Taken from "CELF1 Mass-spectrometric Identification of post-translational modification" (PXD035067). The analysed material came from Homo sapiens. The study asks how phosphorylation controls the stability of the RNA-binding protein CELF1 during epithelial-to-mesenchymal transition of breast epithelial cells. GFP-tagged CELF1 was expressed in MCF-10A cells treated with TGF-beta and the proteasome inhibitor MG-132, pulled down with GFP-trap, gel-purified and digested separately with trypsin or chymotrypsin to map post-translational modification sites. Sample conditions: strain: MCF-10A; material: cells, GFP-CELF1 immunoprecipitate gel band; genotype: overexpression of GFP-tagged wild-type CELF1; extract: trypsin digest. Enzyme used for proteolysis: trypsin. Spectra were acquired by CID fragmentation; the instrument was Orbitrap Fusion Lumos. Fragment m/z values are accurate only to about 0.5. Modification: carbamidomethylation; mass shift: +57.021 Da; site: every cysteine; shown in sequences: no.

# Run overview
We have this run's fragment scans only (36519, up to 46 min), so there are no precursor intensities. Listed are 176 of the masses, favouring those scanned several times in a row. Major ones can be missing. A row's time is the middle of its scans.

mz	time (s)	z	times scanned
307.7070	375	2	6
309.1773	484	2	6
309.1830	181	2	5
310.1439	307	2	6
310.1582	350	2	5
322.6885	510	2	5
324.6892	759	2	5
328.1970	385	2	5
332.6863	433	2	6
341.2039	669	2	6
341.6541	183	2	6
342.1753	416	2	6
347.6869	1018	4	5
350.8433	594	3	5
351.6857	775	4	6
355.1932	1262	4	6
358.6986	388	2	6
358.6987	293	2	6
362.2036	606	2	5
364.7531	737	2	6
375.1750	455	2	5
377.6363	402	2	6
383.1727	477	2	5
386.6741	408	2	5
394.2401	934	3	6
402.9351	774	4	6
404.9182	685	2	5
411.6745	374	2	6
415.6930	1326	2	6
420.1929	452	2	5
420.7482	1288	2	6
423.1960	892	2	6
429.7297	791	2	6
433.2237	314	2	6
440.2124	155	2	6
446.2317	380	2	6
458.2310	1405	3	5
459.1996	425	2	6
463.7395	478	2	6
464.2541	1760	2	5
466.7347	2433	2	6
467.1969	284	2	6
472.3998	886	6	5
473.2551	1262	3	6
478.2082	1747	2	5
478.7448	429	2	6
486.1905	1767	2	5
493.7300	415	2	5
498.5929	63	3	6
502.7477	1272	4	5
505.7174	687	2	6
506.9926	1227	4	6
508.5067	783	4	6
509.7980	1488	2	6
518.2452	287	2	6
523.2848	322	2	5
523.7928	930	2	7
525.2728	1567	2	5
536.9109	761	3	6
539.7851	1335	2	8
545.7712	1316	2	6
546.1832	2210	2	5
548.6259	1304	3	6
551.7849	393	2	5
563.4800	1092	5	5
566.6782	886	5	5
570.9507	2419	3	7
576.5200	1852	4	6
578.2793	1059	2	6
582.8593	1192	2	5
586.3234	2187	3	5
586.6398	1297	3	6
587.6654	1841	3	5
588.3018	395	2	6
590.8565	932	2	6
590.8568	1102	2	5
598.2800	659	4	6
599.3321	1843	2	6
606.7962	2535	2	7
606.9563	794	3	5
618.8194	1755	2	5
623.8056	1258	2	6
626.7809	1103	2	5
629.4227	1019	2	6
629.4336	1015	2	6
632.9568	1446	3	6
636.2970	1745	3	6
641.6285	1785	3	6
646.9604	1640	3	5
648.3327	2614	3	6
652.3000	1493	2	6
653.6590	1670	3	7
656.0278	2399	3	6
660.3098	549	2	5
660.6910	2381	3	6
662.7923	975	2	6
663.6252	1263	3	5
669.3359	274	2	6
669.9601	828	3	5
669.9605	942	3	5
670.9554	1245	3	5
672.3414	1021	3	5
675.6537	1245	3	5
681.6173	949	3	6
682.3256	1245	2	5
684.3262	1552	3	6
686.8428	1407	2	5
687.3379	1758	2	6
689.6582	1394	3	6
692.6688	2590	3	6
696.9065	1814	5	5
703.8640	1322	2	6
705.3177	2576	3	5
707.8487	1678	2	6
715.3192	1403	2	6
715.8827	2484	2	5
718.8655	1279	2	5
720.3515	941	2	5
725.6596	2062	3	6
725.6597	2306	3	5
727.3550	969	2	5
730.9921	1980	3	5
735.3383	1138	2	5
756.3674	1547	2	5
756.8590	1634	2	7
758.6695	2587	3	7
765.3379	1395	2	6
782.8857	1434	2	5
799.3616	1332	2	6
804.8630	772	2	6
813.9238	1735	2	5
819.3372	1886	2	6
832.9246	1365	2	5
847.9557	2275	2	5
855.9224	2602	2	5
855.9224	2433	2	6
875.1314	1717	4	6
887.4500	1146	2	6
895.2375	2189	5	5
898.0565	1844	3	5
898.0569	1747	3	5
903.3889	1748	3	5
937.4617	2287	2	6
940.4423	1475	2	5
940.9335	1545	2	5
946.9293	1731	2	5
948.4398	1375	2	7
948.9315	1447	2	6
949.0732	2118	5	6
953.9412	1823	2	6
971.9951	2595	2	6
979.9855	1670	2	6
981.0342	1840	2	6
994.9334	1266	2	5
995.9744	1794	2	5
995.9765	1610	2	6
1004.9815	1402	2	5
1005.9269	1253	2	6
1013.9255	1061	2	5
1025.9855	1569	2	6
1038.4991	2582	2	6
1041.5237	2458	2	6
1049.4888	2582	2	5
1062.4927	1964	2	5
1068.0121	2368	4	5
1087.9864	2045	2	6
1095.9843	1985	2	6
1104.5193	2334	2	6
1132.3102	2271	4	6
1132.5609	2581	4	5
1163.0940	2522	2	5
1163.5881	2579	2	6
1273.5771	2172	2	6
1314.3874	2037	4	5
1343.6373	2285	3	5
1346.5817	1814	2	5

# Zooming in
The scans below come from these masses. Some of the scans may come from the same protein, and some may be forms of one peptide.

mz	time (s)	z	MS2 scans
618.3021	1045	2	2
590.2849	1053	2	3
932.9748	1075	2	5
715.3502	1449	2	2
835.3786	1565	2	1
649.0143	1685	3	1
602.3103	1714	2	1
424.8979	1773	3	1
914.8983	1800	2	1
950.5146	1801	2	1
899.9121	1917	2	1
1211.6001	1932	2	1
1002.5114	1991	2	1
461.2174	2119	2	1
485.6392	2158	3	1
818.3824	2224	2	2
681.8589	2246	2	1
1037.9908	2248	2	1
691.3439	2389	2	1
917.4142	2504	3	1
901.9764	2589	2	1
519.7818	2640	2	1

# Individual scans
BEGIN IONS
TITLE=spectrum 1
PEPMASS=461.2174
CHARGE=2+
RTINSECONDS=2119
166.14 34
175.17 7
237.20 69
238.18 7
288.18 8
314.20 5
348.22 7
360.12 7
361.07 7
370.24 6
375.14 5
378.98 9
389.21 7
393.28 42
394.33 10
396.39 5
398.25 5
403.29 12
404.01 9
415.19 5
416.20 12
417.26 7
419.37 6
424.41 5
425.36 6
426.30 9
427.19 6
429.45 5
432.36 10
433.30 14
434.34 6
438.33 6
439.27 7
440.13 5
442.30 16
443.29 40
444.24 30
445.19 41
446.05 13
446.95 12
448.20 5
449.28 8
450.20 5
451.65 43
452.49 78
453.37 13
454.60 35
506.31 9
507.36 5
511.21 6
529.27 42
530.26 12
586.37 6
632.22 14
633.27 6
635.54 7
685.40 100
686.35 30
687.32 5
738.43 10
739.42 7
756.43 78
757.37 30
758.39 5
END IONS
Proposed sequence: NGEDLGVAF
Confidence in the match: near certain
Protein: Heterogeneous nuclear ribonucleoprotein U-like protein 2 (HNRNPUL2, Q1KMD3)
Marked peaks: y1 (166.14); y2 (237.20); y4 (393.28); y5 (506.31); b4 (416.20); b5 (529.27); b6 (586.37); b7 (685.40); b8 (756.43); b4-H2O (398.25); b5-H2O (511.21); b8-H2O (738.43); precursor-H2O++ (452.49); y4 iso1 (394.33); b5 iso1 (530.26); b7 iso1 (686.35); b8 iso1 (757.37)

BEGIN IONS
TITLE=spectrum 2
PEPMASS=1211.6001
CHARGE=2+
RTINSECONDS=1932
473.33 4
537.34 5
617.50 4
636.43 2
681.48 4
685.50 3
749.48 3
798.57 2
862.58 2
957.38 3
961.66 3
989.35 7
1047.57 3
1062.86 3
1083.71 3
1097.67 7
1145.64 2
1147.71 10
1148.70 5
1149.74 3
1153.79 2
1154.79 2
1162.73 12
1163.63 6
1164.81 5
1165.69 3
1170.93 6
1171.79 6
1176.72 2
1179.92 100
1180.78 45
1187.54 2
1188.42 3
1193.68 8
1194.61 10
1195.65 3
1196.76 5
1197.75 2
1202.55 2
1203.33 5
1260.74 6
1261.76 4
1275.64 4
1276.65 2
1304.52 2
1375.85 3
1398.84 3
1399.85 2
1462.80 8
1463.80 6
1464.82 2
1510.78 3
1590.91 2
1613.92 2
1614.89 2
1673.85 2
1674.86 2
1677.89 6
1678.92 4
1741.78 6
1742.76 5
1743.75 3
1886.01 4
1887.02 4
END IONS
Proposed sequence: AMQDAEVSKSDIGEVILVGGM[Oxidation]TR
Confidence in the match: near certain
Protein: Stress-70 protein, mitochondrial (HSPA9, P38646)
Marked peaks: y5 (537.34); y6 (636.43); y7 (749.48); y8 (862.58); y9 (961.66); y11 (1147.71); y12 (1260.74); y13 (1375.85); y14 (1462.80); y15 (1590.91); y16 (1677.89); b10 (1047.57); b11 (1162.73); b12 (1275.64); b16 (1673.85); b18 (1886.01); b11-NH3 (1145.64); y11 iso1 (1148.70); b11 iso1 (1163.63); y12 iso1 (1261.76); b12 iso1 (1276.65); y14 iso1 (1463.80); b16 iso1 (1674.86); y16 iso1 (1678.92); b18 iso1 (1887.02)

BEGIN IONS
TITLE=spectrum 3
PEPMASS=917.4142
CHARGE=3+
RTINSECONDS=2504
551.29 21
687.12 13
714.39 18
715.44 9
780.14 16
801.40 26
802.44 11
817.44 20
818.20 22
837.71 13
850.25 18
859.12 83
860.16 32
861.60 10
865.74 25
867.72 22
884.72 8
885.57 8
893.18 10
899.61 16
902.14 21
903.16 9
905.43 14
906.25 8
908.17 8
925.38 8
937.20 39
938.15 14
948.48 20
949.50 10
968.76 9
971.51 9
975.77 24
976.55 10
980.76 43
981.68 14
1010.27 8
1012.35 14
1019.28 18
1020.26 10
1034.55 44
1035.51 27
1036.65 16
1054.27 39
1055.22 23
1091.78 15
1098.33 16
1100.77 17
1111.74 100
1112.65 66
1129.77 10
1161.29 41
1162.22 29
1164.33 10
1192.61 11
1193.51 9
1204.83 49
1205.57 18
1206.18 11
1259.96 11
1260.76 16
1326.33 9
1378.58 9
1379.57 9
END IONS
Proposed sequence: VGWSVDFSRPQLGEDEFSYGFDGR
Confidence in the match: near certain
Protein: Heterogeneous nuclear ribonucleoprotein U-like protein 2 (HNRNPUL2, Q1KMD3)
Marked peaks: y5 (551.29); y6 (714.39); y7 (801.40); y8 (948.48); y10 (1192.61); y12 (1378.58); y15++ (859.12); y16++ (937.20); y17++ (980.76); y18++ (1054.27); y19++ (1111.74); y20++ (1161.29); y21++ (1204.83); y23++ (1326.33); b9 (1034.55); b12++ (687.12); b14++ (780.14); b15++ (837.71); b16++ (902.14); b17++ (975.77); b18++ (1019.28); b19++ (1100.77); y7 iso1 (802.44); y8 iso1 (949.50); b9 iso1 (1035.51); y10 iso1 (1193.51); y12 iso1 (1379.57)

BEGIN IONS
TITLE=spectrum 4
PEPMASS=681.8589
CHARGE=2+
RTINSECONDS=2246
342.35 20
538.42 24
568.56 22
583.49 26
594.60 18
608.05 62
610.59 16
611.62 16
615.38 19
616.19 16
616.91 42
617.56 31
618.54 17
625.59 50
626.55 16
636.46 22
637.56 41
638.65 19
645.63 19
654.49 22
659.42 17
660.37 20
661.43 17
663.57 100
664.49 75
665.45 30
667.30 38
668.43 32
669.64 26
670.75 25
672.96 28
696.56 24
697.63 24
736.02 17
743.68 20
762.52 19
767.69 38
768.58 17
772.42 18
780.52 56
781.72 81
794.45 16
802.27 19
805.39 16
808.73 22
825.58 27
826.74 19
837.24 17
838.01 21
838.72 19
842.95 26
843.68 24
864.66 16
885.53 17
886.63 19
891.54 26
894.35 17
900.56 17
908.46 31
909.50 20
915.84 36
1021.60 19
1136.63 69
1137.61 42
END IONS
Proposed sequence: ILDLQLEFDEK
Confidence in the match: near certain
Protein: Leucine--tRNA ligase, cytoplasmic (LARS1, Q9P2J5)
Marked peaks: y4 (538.42); y5 (667.30); y6 (780.52); y7 (908.46); y8 (1021.60); y9 (1136.63); y10++ (625.59); b3 (342.35); b5 (583.49); b6 (696.56); b7 (825.58); y7-NH3 (891.54); precursor-H2O++ (672.96); b7 iso1 (826.74); y7 iso1 (909.50); y9 iso1 (1137.61)

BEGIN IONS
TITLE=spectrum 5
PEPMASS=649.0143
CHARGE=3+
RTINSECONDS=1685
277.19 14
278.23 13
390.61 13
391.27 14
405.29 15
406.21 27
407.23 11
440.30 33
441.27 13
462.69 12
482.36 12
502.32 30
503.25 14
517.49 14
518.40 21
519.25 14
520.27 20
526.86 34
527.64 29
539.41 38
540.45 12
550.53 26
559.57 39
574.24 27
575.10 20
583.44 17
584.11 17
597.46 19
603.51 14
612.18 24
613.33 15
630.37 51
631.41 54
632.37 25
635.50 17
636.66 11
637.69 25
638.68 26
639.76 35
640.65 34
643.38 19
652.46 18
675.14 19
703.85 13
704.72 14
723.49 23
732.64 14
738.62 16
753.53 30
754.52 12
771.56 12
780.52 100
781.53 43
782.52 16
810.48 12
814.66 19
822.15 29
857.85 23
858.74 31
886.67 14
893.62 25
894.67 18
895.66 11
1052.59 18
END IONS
Proposed sequence: RPLDDGVGNQLGALVHQR
Confidence in the match: near certain
Protein: Far upstream element-binding protein 3 (FUBP3, Q96I24)
Marked peaks: y3 (440.30); y4 (539.41); y5 (652.46); y6 (723.49); y7 (780.52); y8 (893.62); y13++ (675.14); y14++ (732.64); b4 (482.36); b8 (810.48); b10 (1052.59); b10++ (526.86); b11++ (583.44); b12++ (612.18); b14++ (703.85); b16++ (822.15); b15++ or b7 (753.53); precursor-H2O+++ (643.38); y3 iso1 (441.27); y4 iso1 (540.45); y7 iso1 (781.53); y8 iso1 (894.67)

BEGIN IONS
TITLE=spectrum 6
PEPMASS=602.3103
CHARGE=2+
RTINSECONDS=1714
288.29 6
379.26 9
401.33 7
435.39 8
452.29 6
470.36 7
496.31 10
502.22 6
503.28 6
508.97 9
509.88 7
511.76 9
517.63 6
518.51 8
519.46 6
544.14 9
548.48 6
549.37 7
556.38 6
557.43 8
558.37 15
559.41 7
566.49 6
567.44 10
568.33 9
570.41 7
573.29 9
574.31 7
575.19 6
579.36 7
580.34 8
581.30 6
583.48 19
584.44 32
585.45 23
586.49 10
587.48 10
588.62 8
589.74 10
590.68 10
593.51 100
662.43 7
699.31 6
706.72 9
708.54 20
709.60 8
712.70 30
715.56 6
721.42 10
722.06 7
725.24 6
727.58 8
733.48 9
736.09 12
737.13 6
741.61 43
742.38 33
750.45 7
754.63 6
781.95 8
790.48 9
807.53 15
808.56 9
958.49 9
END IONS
Proposed sequence: unassigned

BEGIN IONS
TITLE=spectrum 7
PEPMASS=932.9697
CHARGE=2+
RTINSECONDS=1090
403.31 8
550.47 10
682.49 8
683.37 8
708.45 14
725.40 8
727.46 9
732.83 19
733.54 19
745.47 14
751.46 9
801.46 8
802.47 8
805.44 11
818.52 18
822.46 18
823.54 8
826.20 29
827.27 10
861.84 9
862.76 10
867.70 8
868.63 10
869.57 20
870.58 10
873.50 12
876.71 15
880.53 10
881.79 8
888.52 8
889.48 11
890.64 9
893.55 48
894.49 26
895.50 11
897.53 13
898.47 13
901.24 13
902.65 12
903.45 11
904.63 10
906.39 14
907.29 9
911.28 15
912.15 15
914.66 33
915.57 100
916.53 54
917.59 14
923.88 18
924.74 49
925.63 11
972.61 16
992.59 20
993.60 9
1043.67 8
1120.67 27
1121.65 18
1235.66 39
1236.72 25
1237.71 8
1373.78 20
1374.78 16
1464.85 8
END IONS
Proposed sequence: ITGETKDQVANSAFVER
Confidence in the match: near certain
Protein: Heat shock protein HSP 90-alpha (HSP90AA1, P07900)
Marked peaks: y3 (403.31); y4 (550.47); y6 (708.45); y7 (822.46); y8 (893.55); y9 (992.59); y10 (1120.67); y11 (1235.66); y12++ (682.49); y13 (1464.85); y15++ (826.20); y16++ (876.71); b7 (745.47); b8 (873.50); b9 (972.61); b10 (1043.67); y7-NH3 (805.44); b7-H2O (727.46); y7 iso1 (823.54); y8 iso1 (894.49); y9 iso1 (993.60); y10 iso1 (1121.65); y11 iso1 (1236.72)

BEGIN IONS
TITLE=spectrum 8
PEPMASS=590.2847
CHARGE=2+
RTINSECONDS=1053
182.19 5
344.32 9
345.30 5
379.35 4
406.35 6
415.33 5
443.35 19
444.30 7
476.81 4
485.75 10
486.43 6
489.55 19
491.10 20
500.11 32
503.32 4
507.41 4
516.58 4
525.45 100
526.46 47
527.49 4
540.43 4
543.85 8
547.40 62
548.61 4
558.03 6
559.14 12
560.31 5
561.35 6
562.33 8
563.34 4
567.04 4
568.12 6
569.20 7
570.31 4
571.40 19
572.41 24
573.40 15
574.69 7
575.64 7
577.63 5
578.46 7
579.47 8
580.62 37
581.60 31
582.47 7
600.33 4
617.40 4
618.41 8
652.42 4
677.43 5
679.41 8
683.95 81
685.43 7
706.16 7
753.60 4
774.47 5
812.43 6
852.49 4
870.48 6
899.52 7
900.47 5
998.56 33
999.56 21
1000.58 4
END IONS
Proposed sequence: KYGGPPPDSVY
Confidence in the match: near certain
Protein: Heterogeneous nuclear ribonucleoprotein Q (SYNCRIP, O60506) (or a close relative)
Marked peaks: y1 (182.19); y6 (677.43); y7 (774.47); b4 (406.35); b5 (503.32); b6 (600.33); b8 (812.43); b9 (899.52); b10 (998.56); b10++ (500.11); y5-H2O (562.33); y9-H2O (870.48); b7-H2O (679.41); a6 (572.41); b9 iso1 (900.47); b10 iso1 (999.56)

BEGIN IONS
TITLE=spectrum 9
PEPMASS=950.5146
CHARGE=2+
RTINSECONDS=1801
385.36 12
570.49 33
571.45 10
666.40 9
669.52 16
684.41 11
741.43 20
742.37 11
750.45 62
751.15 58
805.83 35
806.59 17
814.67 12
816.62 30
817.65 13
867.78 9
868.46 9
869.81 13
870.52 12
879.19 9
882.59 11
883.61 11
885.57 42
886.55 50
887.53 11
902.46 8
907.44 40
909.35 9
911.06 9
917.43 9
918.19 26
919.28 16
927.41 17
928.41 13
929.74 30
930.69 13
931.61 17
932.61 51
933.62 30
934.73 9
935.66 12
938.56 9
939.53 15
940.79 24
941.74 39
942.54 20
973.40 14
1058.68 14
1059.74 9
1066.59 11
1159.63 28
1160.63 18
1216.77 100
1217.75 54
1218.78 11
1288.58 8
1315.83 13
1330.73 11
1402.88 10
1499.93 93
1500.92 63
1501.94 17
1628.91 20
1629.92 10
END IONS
Proposed sequence: SGQQPSVGTEIFVGKIPR
Confidence in the match: near certain
Protein: Heterogeneous nuclear ribonucleoprotein Q (SYNCRIP, O60506)
Marked peaks: y3 (385.36); y5 (570.49); y6 (669.52); y7 (816.62); y8 (929.74); y9 (1058.68); y10 (1159.63); y11 (1216.77); y12 (1315.83); y13 (1402.88); y14 (1499.93); y14++ (750.45); y15++ (814.67); y17++ (907.44); b7 (684.41); b8 (741.43); b13 (1330.73); b16 (1628.91); b7-H2O (666.40); b11-H2O (1066.59); precursor-H2O++ (941.74); y5 iso1 (571.45); b8 iso1 (742.37); y7 iso1 (817.65); y8 iso1 (930.69); y9 iso1 (1059.74); y10 iso1 (1160.63); y11 iso1 (1217.75); y14 iso1 (1500.92); b16 iso1 (1629.92)

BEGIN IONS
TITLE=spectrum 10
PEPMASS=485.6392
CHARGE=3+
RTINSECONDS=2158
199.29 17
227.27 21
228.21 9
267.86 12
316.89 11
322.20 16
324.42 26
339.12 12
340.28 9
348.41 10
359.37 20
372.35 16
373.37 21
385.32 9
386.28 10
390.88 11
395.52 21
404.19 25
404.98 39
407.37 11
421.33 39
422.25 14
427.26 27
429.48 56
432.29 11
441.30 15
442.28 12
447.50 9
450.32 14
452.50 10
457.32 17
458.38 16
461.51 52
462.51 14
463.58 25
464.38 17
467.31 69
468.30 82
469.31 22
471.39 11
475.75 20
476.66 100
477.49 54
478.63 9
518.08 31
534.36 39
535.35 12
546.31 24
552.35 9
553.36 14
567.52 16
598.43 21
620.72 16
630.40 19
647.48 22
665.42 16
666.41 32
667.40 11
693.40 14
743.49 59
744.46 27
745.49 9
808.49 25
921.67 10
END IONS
Proposed sequence: IKQEVPIIIVFR
Confidence in the match: near certain
Protein: DNA-directed RNA polymerase II subunit RPB2 (POLR2B, P30876)
Marked peaks: y2 (322.20); y3 (421.33); y4 (534.36); y4++ (267.86); y5 (647.48); y5++ (324.42); y7++ (429.48); b5 (598.43); b6++ (348.41); b7 (808.49); b7++ (404.98); b8 (921.67); b8++ (461.51); b9++ (518.08); b10++ (567.52); y5-NH3 (630.40); b8-H2O++ (452.50); y3 iso1 (422.25); y4 iso1 (535.35)

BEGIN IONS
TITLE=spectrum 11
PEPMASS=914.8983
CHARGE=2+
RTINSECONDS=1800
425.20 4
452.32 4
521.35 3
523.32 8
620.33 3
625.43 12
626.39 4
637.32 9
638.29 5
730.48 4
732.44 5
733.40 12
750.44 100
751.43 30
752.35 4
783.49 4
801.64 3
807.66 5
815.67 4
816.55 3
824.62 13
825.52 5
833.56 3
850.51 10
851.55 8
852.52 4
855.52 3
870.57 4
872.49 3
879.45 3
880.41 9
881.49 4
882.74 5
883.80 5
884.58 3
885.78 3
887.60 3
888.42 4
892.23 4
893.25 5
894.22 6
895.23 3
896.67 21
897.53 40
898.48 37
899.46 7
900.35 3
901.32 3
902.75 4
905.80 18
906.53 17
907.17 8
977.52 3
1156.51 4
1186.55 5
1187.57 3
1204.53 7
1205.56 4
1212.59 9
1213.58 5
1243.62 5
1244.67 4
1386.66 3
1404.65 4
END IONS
Proposed sequence: YYTSASGDEMVSLKDY
Confidence in the match: near certain
Protein: Heat shock protein HSP 90-alpha (HSP90AA1, P07900)
Marked peaks: y3 (425.20); y5 (625.43); y7 (855.52); y10 (1156.51); y11 (1243.62); y15++ (833.56); b7 (730.48); b11 (1204.53); b13 (1404.65); y4-NH3 (521.35); b11-H2O (1186.55); b13-H2O (1386.66); b15++ or y15-H2O++ (824.62); precursor-H2O++ (905.80); y5 iso1 (626.39); b11-H2O iso1 (1187.57); b11 iso1 (1205.56); y11 iso1 (1244.67)

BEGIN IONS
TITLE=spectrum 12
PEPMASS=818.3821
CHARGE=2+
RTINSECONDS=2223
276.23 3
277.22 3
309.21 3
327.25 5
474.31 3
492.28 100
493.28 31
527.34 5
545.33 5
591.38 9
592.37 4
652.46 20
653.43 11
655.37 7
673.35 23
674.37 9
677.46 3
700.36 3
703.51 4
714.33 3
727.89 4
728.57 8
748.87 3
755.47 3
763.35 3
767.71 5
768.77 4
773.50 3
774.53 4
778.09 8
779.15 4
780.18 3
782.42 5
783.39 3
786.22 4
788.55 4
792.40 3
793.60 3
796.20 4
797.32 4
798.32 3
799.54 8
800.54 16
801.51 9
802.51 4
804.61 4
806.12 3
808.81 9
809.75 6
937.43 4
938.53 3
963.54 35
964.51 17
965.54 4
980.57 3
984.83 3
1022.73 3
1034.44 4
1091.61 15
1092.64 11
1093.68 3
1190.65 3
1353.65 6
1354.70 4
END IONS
Proposed sequence: GDWSVGAPGGVQEITY
Confidence in the match: very likely
Protein: Far upstream element-binding protein 3 (FUBP3, Q96I24)
Marked peaks: y9 (963.54); y11 (1091.61); y12 (1190.65); b5 (545.33); b7 (673.35); b14 (1353.65); y7-NH3 (792.40); b5-H2O (527.34); b7-H2O (655.37); b7 iso1 (674.37); y9 iso1 (964.51); y11 iso1 (1092.64); b14 iso1 (1354.70)

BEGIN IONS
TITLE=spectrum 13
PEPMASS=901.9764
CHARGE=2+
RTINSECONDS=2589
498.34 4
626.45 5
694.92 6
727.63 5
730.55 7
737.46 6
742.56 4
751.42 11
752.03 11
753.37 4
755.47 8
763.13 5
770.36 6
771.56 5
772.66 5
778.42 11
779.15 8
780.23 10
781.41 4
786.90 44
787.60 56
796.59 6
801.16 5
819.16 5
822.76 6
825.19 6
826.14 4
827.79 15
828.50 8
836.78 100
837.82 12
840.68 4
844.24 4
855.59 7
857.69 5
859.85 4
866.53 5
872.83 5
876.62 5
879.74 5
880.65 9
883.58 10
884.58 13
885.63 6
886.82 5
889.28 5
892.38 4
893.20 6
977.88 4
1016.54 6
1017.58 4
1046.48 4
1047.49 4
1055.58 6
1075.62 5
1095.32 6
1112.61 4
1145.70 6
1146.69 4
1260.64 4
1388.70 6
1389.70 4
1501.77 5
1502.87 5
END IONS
Proposed sequence: AIEALKEFNEDGALAVL
Confidence in the match: near certain
Protein: Heterogeneous nuclear ribonucleoprotein Q (SYNCRIP, O60506)
Marked peaks: y8 (787.60); y16++ (866.53); b5 (498.34); b6 (626.45); b7 (755.47); b9 (1016.54); b10 (1145.70); b11 (1260.64); b13 (1388.70); b14 (1501.77); b14++ (751.42); b15++ (786.90); b16++ (836.78); y9-H2O (883.58); b7-H2O (737.46); b8-H2O (884.58); b9 iso1 (1017.58); b10 iso1 (1146.69); b13 iso1 (1389.70); b14 iso1 (1502.87)

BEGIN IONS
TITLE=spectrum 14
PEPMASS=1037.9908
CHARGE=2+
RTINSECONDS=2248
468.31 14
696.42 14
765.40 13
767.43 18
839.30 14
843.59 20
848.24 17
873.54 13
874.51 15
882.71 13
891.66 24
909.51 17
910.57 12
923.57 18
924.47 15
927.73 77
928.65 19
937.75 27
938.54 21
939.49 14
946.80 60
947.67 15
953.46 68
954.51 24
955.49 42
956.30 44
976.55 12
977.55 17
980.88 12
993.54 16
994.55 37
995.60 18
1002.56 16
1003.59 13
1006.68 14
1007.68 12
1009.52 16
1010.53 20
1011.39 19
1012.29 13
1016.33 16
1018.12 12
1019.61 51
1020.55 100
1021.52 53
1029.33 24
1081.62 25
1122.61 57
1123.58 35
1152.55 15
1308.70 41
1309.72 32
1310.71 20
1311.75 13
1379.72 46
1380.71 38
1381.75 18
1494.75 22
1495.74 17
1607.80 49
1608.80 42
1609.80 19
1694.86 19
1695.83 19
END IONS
Proposed sequence: AVTLHDQGTAQWADLSSQF
Confidence in the match: near certain
Protein: Ubiquitin-like modifier-activating enzyme 1 (UBA1, P22314)
Marked peaks: y4 (468.31); y6 (696.42); y7 (767.43); y8 (953.46); y9 (1081.62); y10 (1152.55); y18++ (1002.56); b7 (765.40); b9 (923.57); b10 (994.55); b11 (1122.61); b12 (1308.70); b13 (1379.72); b14 (1494.75); b15 (1607.80); b16 (1694.86); b17++ (891.66); b18++ (955.49); b10-H2O (976.55); b10-NH3 (977.55); precursor-H2O++ (1029.33); y8 iso1 (954.51); b10 iso1 (995.60); b11 iso1 (1123.58); b12 iso1 (1309.72); b13 iso1 (1380.71); b14 iso1 (1495.74); b15 iso1 (1608.80); b16 iso1 (1695.83)

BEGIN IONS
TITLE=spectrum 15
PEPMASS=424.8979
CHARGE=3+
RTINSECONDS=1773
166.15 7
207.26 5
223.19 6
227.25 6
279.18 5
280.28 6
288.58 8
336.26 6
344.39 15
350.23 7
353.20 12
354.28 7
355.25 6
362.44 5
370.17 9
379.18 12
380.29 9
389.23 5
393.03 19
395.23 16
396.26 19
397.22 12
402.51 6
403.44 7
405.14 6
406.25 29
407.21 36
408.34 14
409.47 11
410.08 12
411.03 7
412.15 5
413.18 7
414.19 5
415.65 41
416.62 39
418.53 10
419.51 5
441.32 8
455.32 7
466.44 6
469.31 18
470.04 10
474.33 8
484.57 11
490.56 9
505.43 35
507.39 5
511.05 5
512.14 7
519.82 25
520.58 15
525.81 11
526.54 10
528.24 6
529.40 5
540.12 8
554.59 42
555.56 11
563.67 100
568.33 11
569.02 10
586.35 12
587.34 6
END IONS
Proposed sequence: FSRPAQLHIGF
Confidence in the match: near certain
Protein: Ubiquitin-like modifier-activating enzyme 1 (UBA1, P22314)
Marked peaks: y1 (166.15); y2 (223.19); y3 (336.26); y5 (586.35); y9++ (519.82); y10++ (563.67); b6++ (344.39); b8++ (469.31); b9++ (525.81); b10++ (554.59); y5 iso1 (587.34)

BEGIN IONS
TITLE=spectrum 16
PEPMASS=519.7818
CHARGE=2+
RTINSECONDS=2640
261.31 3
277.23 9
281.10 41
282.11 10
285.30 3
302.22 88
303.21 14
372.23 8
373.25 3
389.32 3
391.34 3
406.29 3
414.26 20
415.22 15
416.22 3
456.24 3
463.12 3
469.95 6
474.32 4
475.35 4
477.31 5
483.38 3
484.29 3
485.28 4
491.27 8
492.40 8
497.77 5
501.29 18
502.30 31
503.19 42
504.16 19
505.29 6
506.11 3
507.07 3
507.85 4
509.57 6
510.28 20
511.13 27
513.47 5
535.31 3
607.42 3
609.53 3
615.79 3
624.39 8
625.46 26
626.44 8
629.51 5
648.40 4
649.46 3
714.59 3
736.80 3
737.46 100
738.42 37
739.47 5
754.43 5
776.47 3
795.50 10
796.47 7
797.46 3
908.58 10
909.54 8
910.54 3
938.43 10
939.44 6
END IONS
Proposed sequence: GVGAEPLLPW
Confidence in the match: very likely
Protein: 5'-3' exoribonuclease 2 (XRN2, Q9H0D6)
Marked peaks: y2 (302.22); y5 (625.46); y6 (754.43); b4 (285.30); b5 (414.26); b7 (624.39); b8 (737.46); y5 iso1 (626.44); b8 iso1 (738.42)

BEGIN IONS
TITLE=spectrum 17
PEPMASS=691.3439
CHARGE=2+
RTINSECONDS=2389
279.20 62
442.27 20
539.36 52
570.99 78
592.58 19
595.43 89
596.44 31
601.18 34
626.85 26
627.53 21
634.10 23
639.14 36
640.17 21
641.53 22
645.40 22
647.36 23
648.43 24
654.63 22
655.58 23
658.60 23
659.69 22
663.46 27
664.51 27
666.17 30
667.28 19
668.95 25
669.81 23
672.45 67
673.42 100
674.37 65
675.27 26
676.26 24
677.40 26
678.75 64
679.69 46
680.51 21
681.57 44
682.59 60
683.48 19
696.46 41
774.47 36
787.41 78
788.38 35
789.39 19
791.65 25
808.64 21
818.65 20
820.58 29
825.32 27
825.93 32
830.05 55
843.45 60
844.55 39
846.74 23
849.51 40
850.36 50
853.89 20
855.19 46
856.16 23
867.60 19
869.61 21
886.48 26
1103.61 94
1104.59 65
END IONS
Proposed sequence: GKYFVTFPYPY
Confidence in the match: near certain
Protein: Leucine--tRNA ligase, cytoplasmic (LARS1, Q9P2J5)
Marked peaks: y2 (279.20); y3 (442.27); y4 (539.36); y6 (787.41); y7 (886.48); b5 (595.43); b6 (696.46); b7 (843.45); b9 (1103.61); precursor-H2O++ (682.59); b5 iso1 (596.44); y6 iso1 (788.38); b7 iso1 (844.55); b9 iso1 (1104.59)

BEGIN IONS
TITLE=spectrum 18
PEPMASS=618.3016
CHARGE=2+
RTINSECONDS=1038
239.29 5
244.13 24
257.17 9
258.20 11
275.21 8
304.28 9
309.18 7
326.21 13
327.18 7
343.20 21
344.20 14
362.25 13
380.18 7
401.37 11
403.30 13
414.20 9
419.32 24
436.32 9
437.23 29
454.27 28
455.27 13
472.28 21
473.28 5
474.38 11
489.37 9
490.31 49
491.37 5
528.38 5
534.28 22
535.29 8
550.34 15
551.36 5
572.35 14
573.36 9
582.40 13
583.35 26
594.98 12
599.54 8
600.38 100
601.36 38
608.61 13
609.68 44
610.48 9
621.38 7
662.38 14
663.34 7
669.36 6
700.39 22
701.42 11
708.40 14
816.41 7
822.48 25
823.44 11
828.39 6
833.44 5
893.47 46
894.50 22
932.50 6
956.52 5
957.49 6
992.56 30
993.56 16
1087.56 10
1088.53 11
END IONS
Relative to scan 7, this peptide measures about 629.34 Da lighter. The peaks in common include that scan's y3, y4, y6, y7, y8 and y9. Shifted by that mass: scan 7's b8 to 244.13 (b2 here), b9 to 343.20 (b3 here), b10 to 414.20 (b4 here).
Proposed sequence: DQVANSAFVER
Confidence in the match: near certain
Protein: Heat shock protein HSP 90-alpha (HSP90AA1, P07900)
Marked peaks: y2 (304.28); y3 (403.30); y4 (550.34); y5 (621.38); y6 (708.40); y7 (822.48); y8 (893.47); y9 (992.56); b2 (244.13); b3 (343.20); b4 (414.20); b5 (528.38); b8 (833.44); b9 (932.50); b3-NH3 (326.21); b7-NH3 (669.36); b8-NH3 (816.41); precursor-H2O++ (609.68); y4 iso1 (551.36); y7 iso1 (823.44); y8 iso1 (894.50); y9 iso1 (993.56)

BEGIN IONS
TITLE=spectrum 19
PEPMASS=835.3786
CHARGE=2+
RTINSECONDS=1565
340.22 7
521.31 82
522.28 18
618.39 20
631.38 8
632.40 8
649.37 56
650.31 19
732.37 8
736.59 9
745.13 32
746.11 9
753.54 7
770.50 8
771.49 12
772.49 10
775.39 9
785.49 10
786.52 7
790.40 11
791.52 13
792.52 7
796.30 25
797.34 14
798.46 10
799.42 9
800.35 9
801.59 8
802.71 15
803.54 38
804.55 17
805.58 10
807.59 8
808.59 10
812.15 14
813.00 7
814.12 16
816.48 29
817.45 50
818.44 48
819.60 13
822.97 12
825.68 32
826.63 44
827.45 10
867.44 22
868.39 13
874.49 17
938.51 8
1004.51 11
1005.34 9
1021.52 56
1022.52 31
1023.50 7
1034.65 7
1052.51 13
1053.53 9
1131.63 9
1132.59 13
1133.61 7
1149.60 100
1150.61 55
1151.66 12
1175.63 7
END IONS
Proposed sequence: M[Oxidation]LQTQNAAFQPNQY
Confidence in the match: very likely
Protein: 5'-3' exoribonuclease 2 (XRN2, Q9H0D6)
Marked peaks: y4 (521.31); y5 (649.37); y6 (796.30); y7 (867.44); y8 (938.51); y9 (1052.51); b5 (618.39); b6 (732.37); b7 (803.54); b8 (874.49); b9 (1021.52); b10 (1149.60); y5-H2O (631.38); b7-H2O (785.49); b9-NH3 (1004.51); b10-H2O (1131.63); b10-NH3 (1132.59); precursor-H2O++ (826.63); y4 iso1 (522.28); y5 iso1 (650.31); y6 iso1 (797.34); b7 iso1 (804.55); y7 iso1 (868.39); b9-NH3 iso1 (1005.34); b9 iso1 (1022.52); y9 iso1 (1053.53); b10-NH3 iso1 (1133.61); b10 iso1 (1150.61)

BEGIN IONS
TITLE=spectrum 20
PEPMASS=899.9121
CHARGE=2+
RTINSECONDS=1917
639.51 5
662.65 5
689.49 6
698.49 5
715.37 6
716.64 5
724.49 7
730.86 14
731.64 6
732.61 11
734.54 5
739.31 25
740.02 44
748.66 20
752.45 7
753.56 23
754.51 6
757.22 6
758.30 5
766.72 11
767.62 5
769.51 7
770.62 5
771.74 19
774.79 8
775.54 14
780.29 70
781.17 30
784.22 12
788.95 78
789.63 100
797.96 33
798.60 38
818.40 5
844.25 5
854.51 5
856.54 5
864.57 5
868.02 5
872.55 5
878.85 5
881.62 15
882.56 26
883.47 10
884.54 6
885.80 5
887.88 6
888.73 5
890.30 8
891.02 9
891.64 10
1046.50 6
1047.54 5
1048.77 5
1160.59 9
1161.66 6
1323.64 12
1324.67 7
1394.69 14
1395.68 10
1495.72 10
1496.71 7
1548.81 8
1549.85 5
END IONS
Proposed sequence: LFTAHNNM[Oxidation]TNYATVW
Confidence in the match: near certain
Protein: ATP-dependent RNA helicase A (DHX9, Q08211)
Marked peaks: y5 (639.51); y6 (753.56); y7 (854.51); b7 (798.60); b9 (1046.50); b10 (1160.59); b11 (1323.64); b12 (1394.69); b13 (1495.72); b13++ (748.66); b14++ (797.96); precursor-H2O++ (891.02); y6 iso1 (754.51); b9 iso1 (1047.54); b10 iso1 (1161.66); b11 iso1 (1324.67); b12 iso1 (1395.68); b13 iso1 (1496.71)

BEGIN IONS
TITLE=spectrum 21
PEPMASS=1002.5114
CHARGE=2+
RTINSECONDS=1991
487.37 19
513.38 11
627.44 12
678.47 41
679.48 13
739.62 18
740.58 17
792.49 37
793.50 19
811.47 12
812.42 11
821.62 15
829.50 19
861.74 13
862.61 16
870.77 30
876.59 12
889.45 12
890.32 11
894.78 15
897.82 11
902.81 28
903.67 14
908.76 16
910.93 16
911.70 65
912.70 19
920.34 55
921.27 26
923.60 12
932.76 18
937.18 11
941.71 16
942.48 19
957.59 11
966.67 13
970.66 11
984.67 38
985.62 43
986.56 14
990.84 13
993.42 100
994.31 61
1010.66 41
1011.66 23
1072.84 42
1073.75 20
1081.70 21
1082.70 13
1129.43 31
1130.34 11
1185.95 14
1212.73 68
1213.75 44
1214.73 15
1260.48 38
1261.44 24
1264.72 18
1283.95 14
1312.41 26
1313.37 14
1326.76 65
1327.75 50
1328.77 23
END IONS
Proposed sequence: LIGDAAKNQVAMNPTNTVF
Confidence in the match: very likely
Protein: Heat shock cognate 71 kDa protein (HSPA8, P11142)
Marked peaks: y6 (678.47); y7 (792.49); y8 (923.60); b9 (911.70); b10 (1010.66); b11 (1081.70); b12 (1212.73); b13 (1326.76); b18++ (920.34); a6 (513.38); precursor-H2O++ (993.42); y6 iso1 (679.48); y7 iso1 (793.50); b9 iso1 (912.70); b10 iso1 (1011.66); b11 iso1 (1082.70); b12 iso1 (1213.75); b13 iso1 (1327.75)

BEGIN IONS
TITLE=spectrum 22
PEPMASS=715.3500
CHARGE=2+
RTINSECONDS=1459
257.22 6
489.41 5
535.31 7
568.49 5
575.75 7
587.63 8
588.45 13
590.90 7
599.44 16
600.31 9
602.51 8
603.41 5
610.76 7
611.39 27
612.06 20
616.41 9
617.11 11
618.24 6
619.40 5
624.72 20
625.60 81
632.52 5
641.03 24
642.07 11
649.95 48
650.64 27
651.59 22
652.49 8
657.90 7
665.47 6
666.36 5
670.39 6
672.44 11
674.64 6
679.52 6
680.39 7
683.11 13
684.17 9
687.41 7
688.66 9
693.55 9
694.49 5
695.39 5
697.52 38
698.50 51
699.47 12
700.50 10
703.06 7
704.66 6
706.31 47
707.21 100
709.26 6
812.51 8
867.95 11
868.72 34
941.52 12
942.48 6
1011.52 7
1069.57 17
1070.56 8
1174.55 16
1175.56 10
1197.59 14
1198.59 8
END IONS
Proposed sequence: no peptide assigned

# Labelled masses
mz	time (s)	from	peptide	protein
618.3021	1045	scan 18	DQVANSAFVER	HSP90AA1
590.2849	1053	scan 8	KYGGPPPDSVY	SYNCRIP (or a close relative)
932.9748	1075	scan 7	ITGETKDQVANSAFVER	HSP90AA1
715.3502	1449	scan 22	unknown	-
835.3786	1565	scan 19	M[Oxidation]LQTQNAAFQPNQY	XRN2
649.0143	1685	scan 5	RPLDDGVGNQLGALVHQR	FUBP3
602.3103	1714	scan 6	unknown	-
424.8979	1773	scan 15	FSRPAQLHIGF	UBA1
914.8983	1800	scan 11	YYTSASGDEMVSLKDY	HSP90AA1
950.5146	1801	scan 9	SGQQPSVGTEIFVGKIPR	SYNCRIP
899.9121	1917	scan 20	LFTAHNNM[Oxidation]TNYATVW	DHX9
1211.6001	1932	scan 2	AMQDAEVSKSDIGEVILVGGM[Oxidation]TR	HSPA9
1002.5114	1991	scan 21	LIGDAAKNQVAMNPTNTVF	HSPA8
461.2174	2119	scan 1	NGEDLGVAF	HNRNPUL2
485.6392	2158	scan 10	IKQEVPIIIVFR	POLR2B
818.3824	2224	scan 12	GDWSVGAPGGVQEITY	FUBP3
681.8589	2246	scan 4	ILDLQLEFDEK	LARS1
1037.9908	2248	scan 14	AVTLHDQGTAQWADLSSQF	UBA1
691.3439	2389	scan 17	GKYFVTFPYPY	LARS1
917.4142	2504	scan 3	VGWSVDFSRPQLGEDEFSYGFDGR	HNRNPUL2
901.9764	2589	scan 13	AIEALKEFNEDGALAVL	SYNCRIP
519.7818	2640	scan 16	GVGAEPLLPW	XRN2

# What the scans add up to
- Scans 1 and 3: 2 peptides of Heterogeneous nuclear ribonucleoprotein U-like protein 2 (HNRNPUL2, Q1KMD3). These scans cover residues 316-339 and 379-387 of its 747 residues.
- Scans 4 and 17: 2 peptides of Leucine--tRNA ligase, cytoplasmic (LARS1, Q9P2J5). These scans cover residues 44-54 and 1007-1017 of its 1176 residues.
- Scans 5 and 12: 2 peptides of Far upstream element-binding protein 3 (FUBP3, Q96I24). These scans cover residues 58-75 and 344-359 of its 572 residues.
- Scans 7, 11 and 18: 3 peptides of Heat shock protein HSP 90-alpha (HSP90AA1, P07900). These scans cover residues 465-480 and 494-510 of its 732 residues.
- Scans 8, 9 and 13: 3 peptides of Heterogeneous nuclear ribonucleoprotein Q (SYNCRIP, O60506). These scans cover residues 61-77 and 143-171 of its 623 residues. 1 of the peptides could also come from a close relative.
- Scans 14 and 15: 2 peptides of Ubiquitin-like modifier-activating enzyme 1 (UBA1, P22314). These scans cover residues 98-116 and 323-333 of its 1058 residues.
- Scans 16 and 19: 2 peptides of 5'-3' exoribonuclease 2 (XRN2, Q9H0D6). These scans cover residues 884-893 and 896-909 of its 950 residues.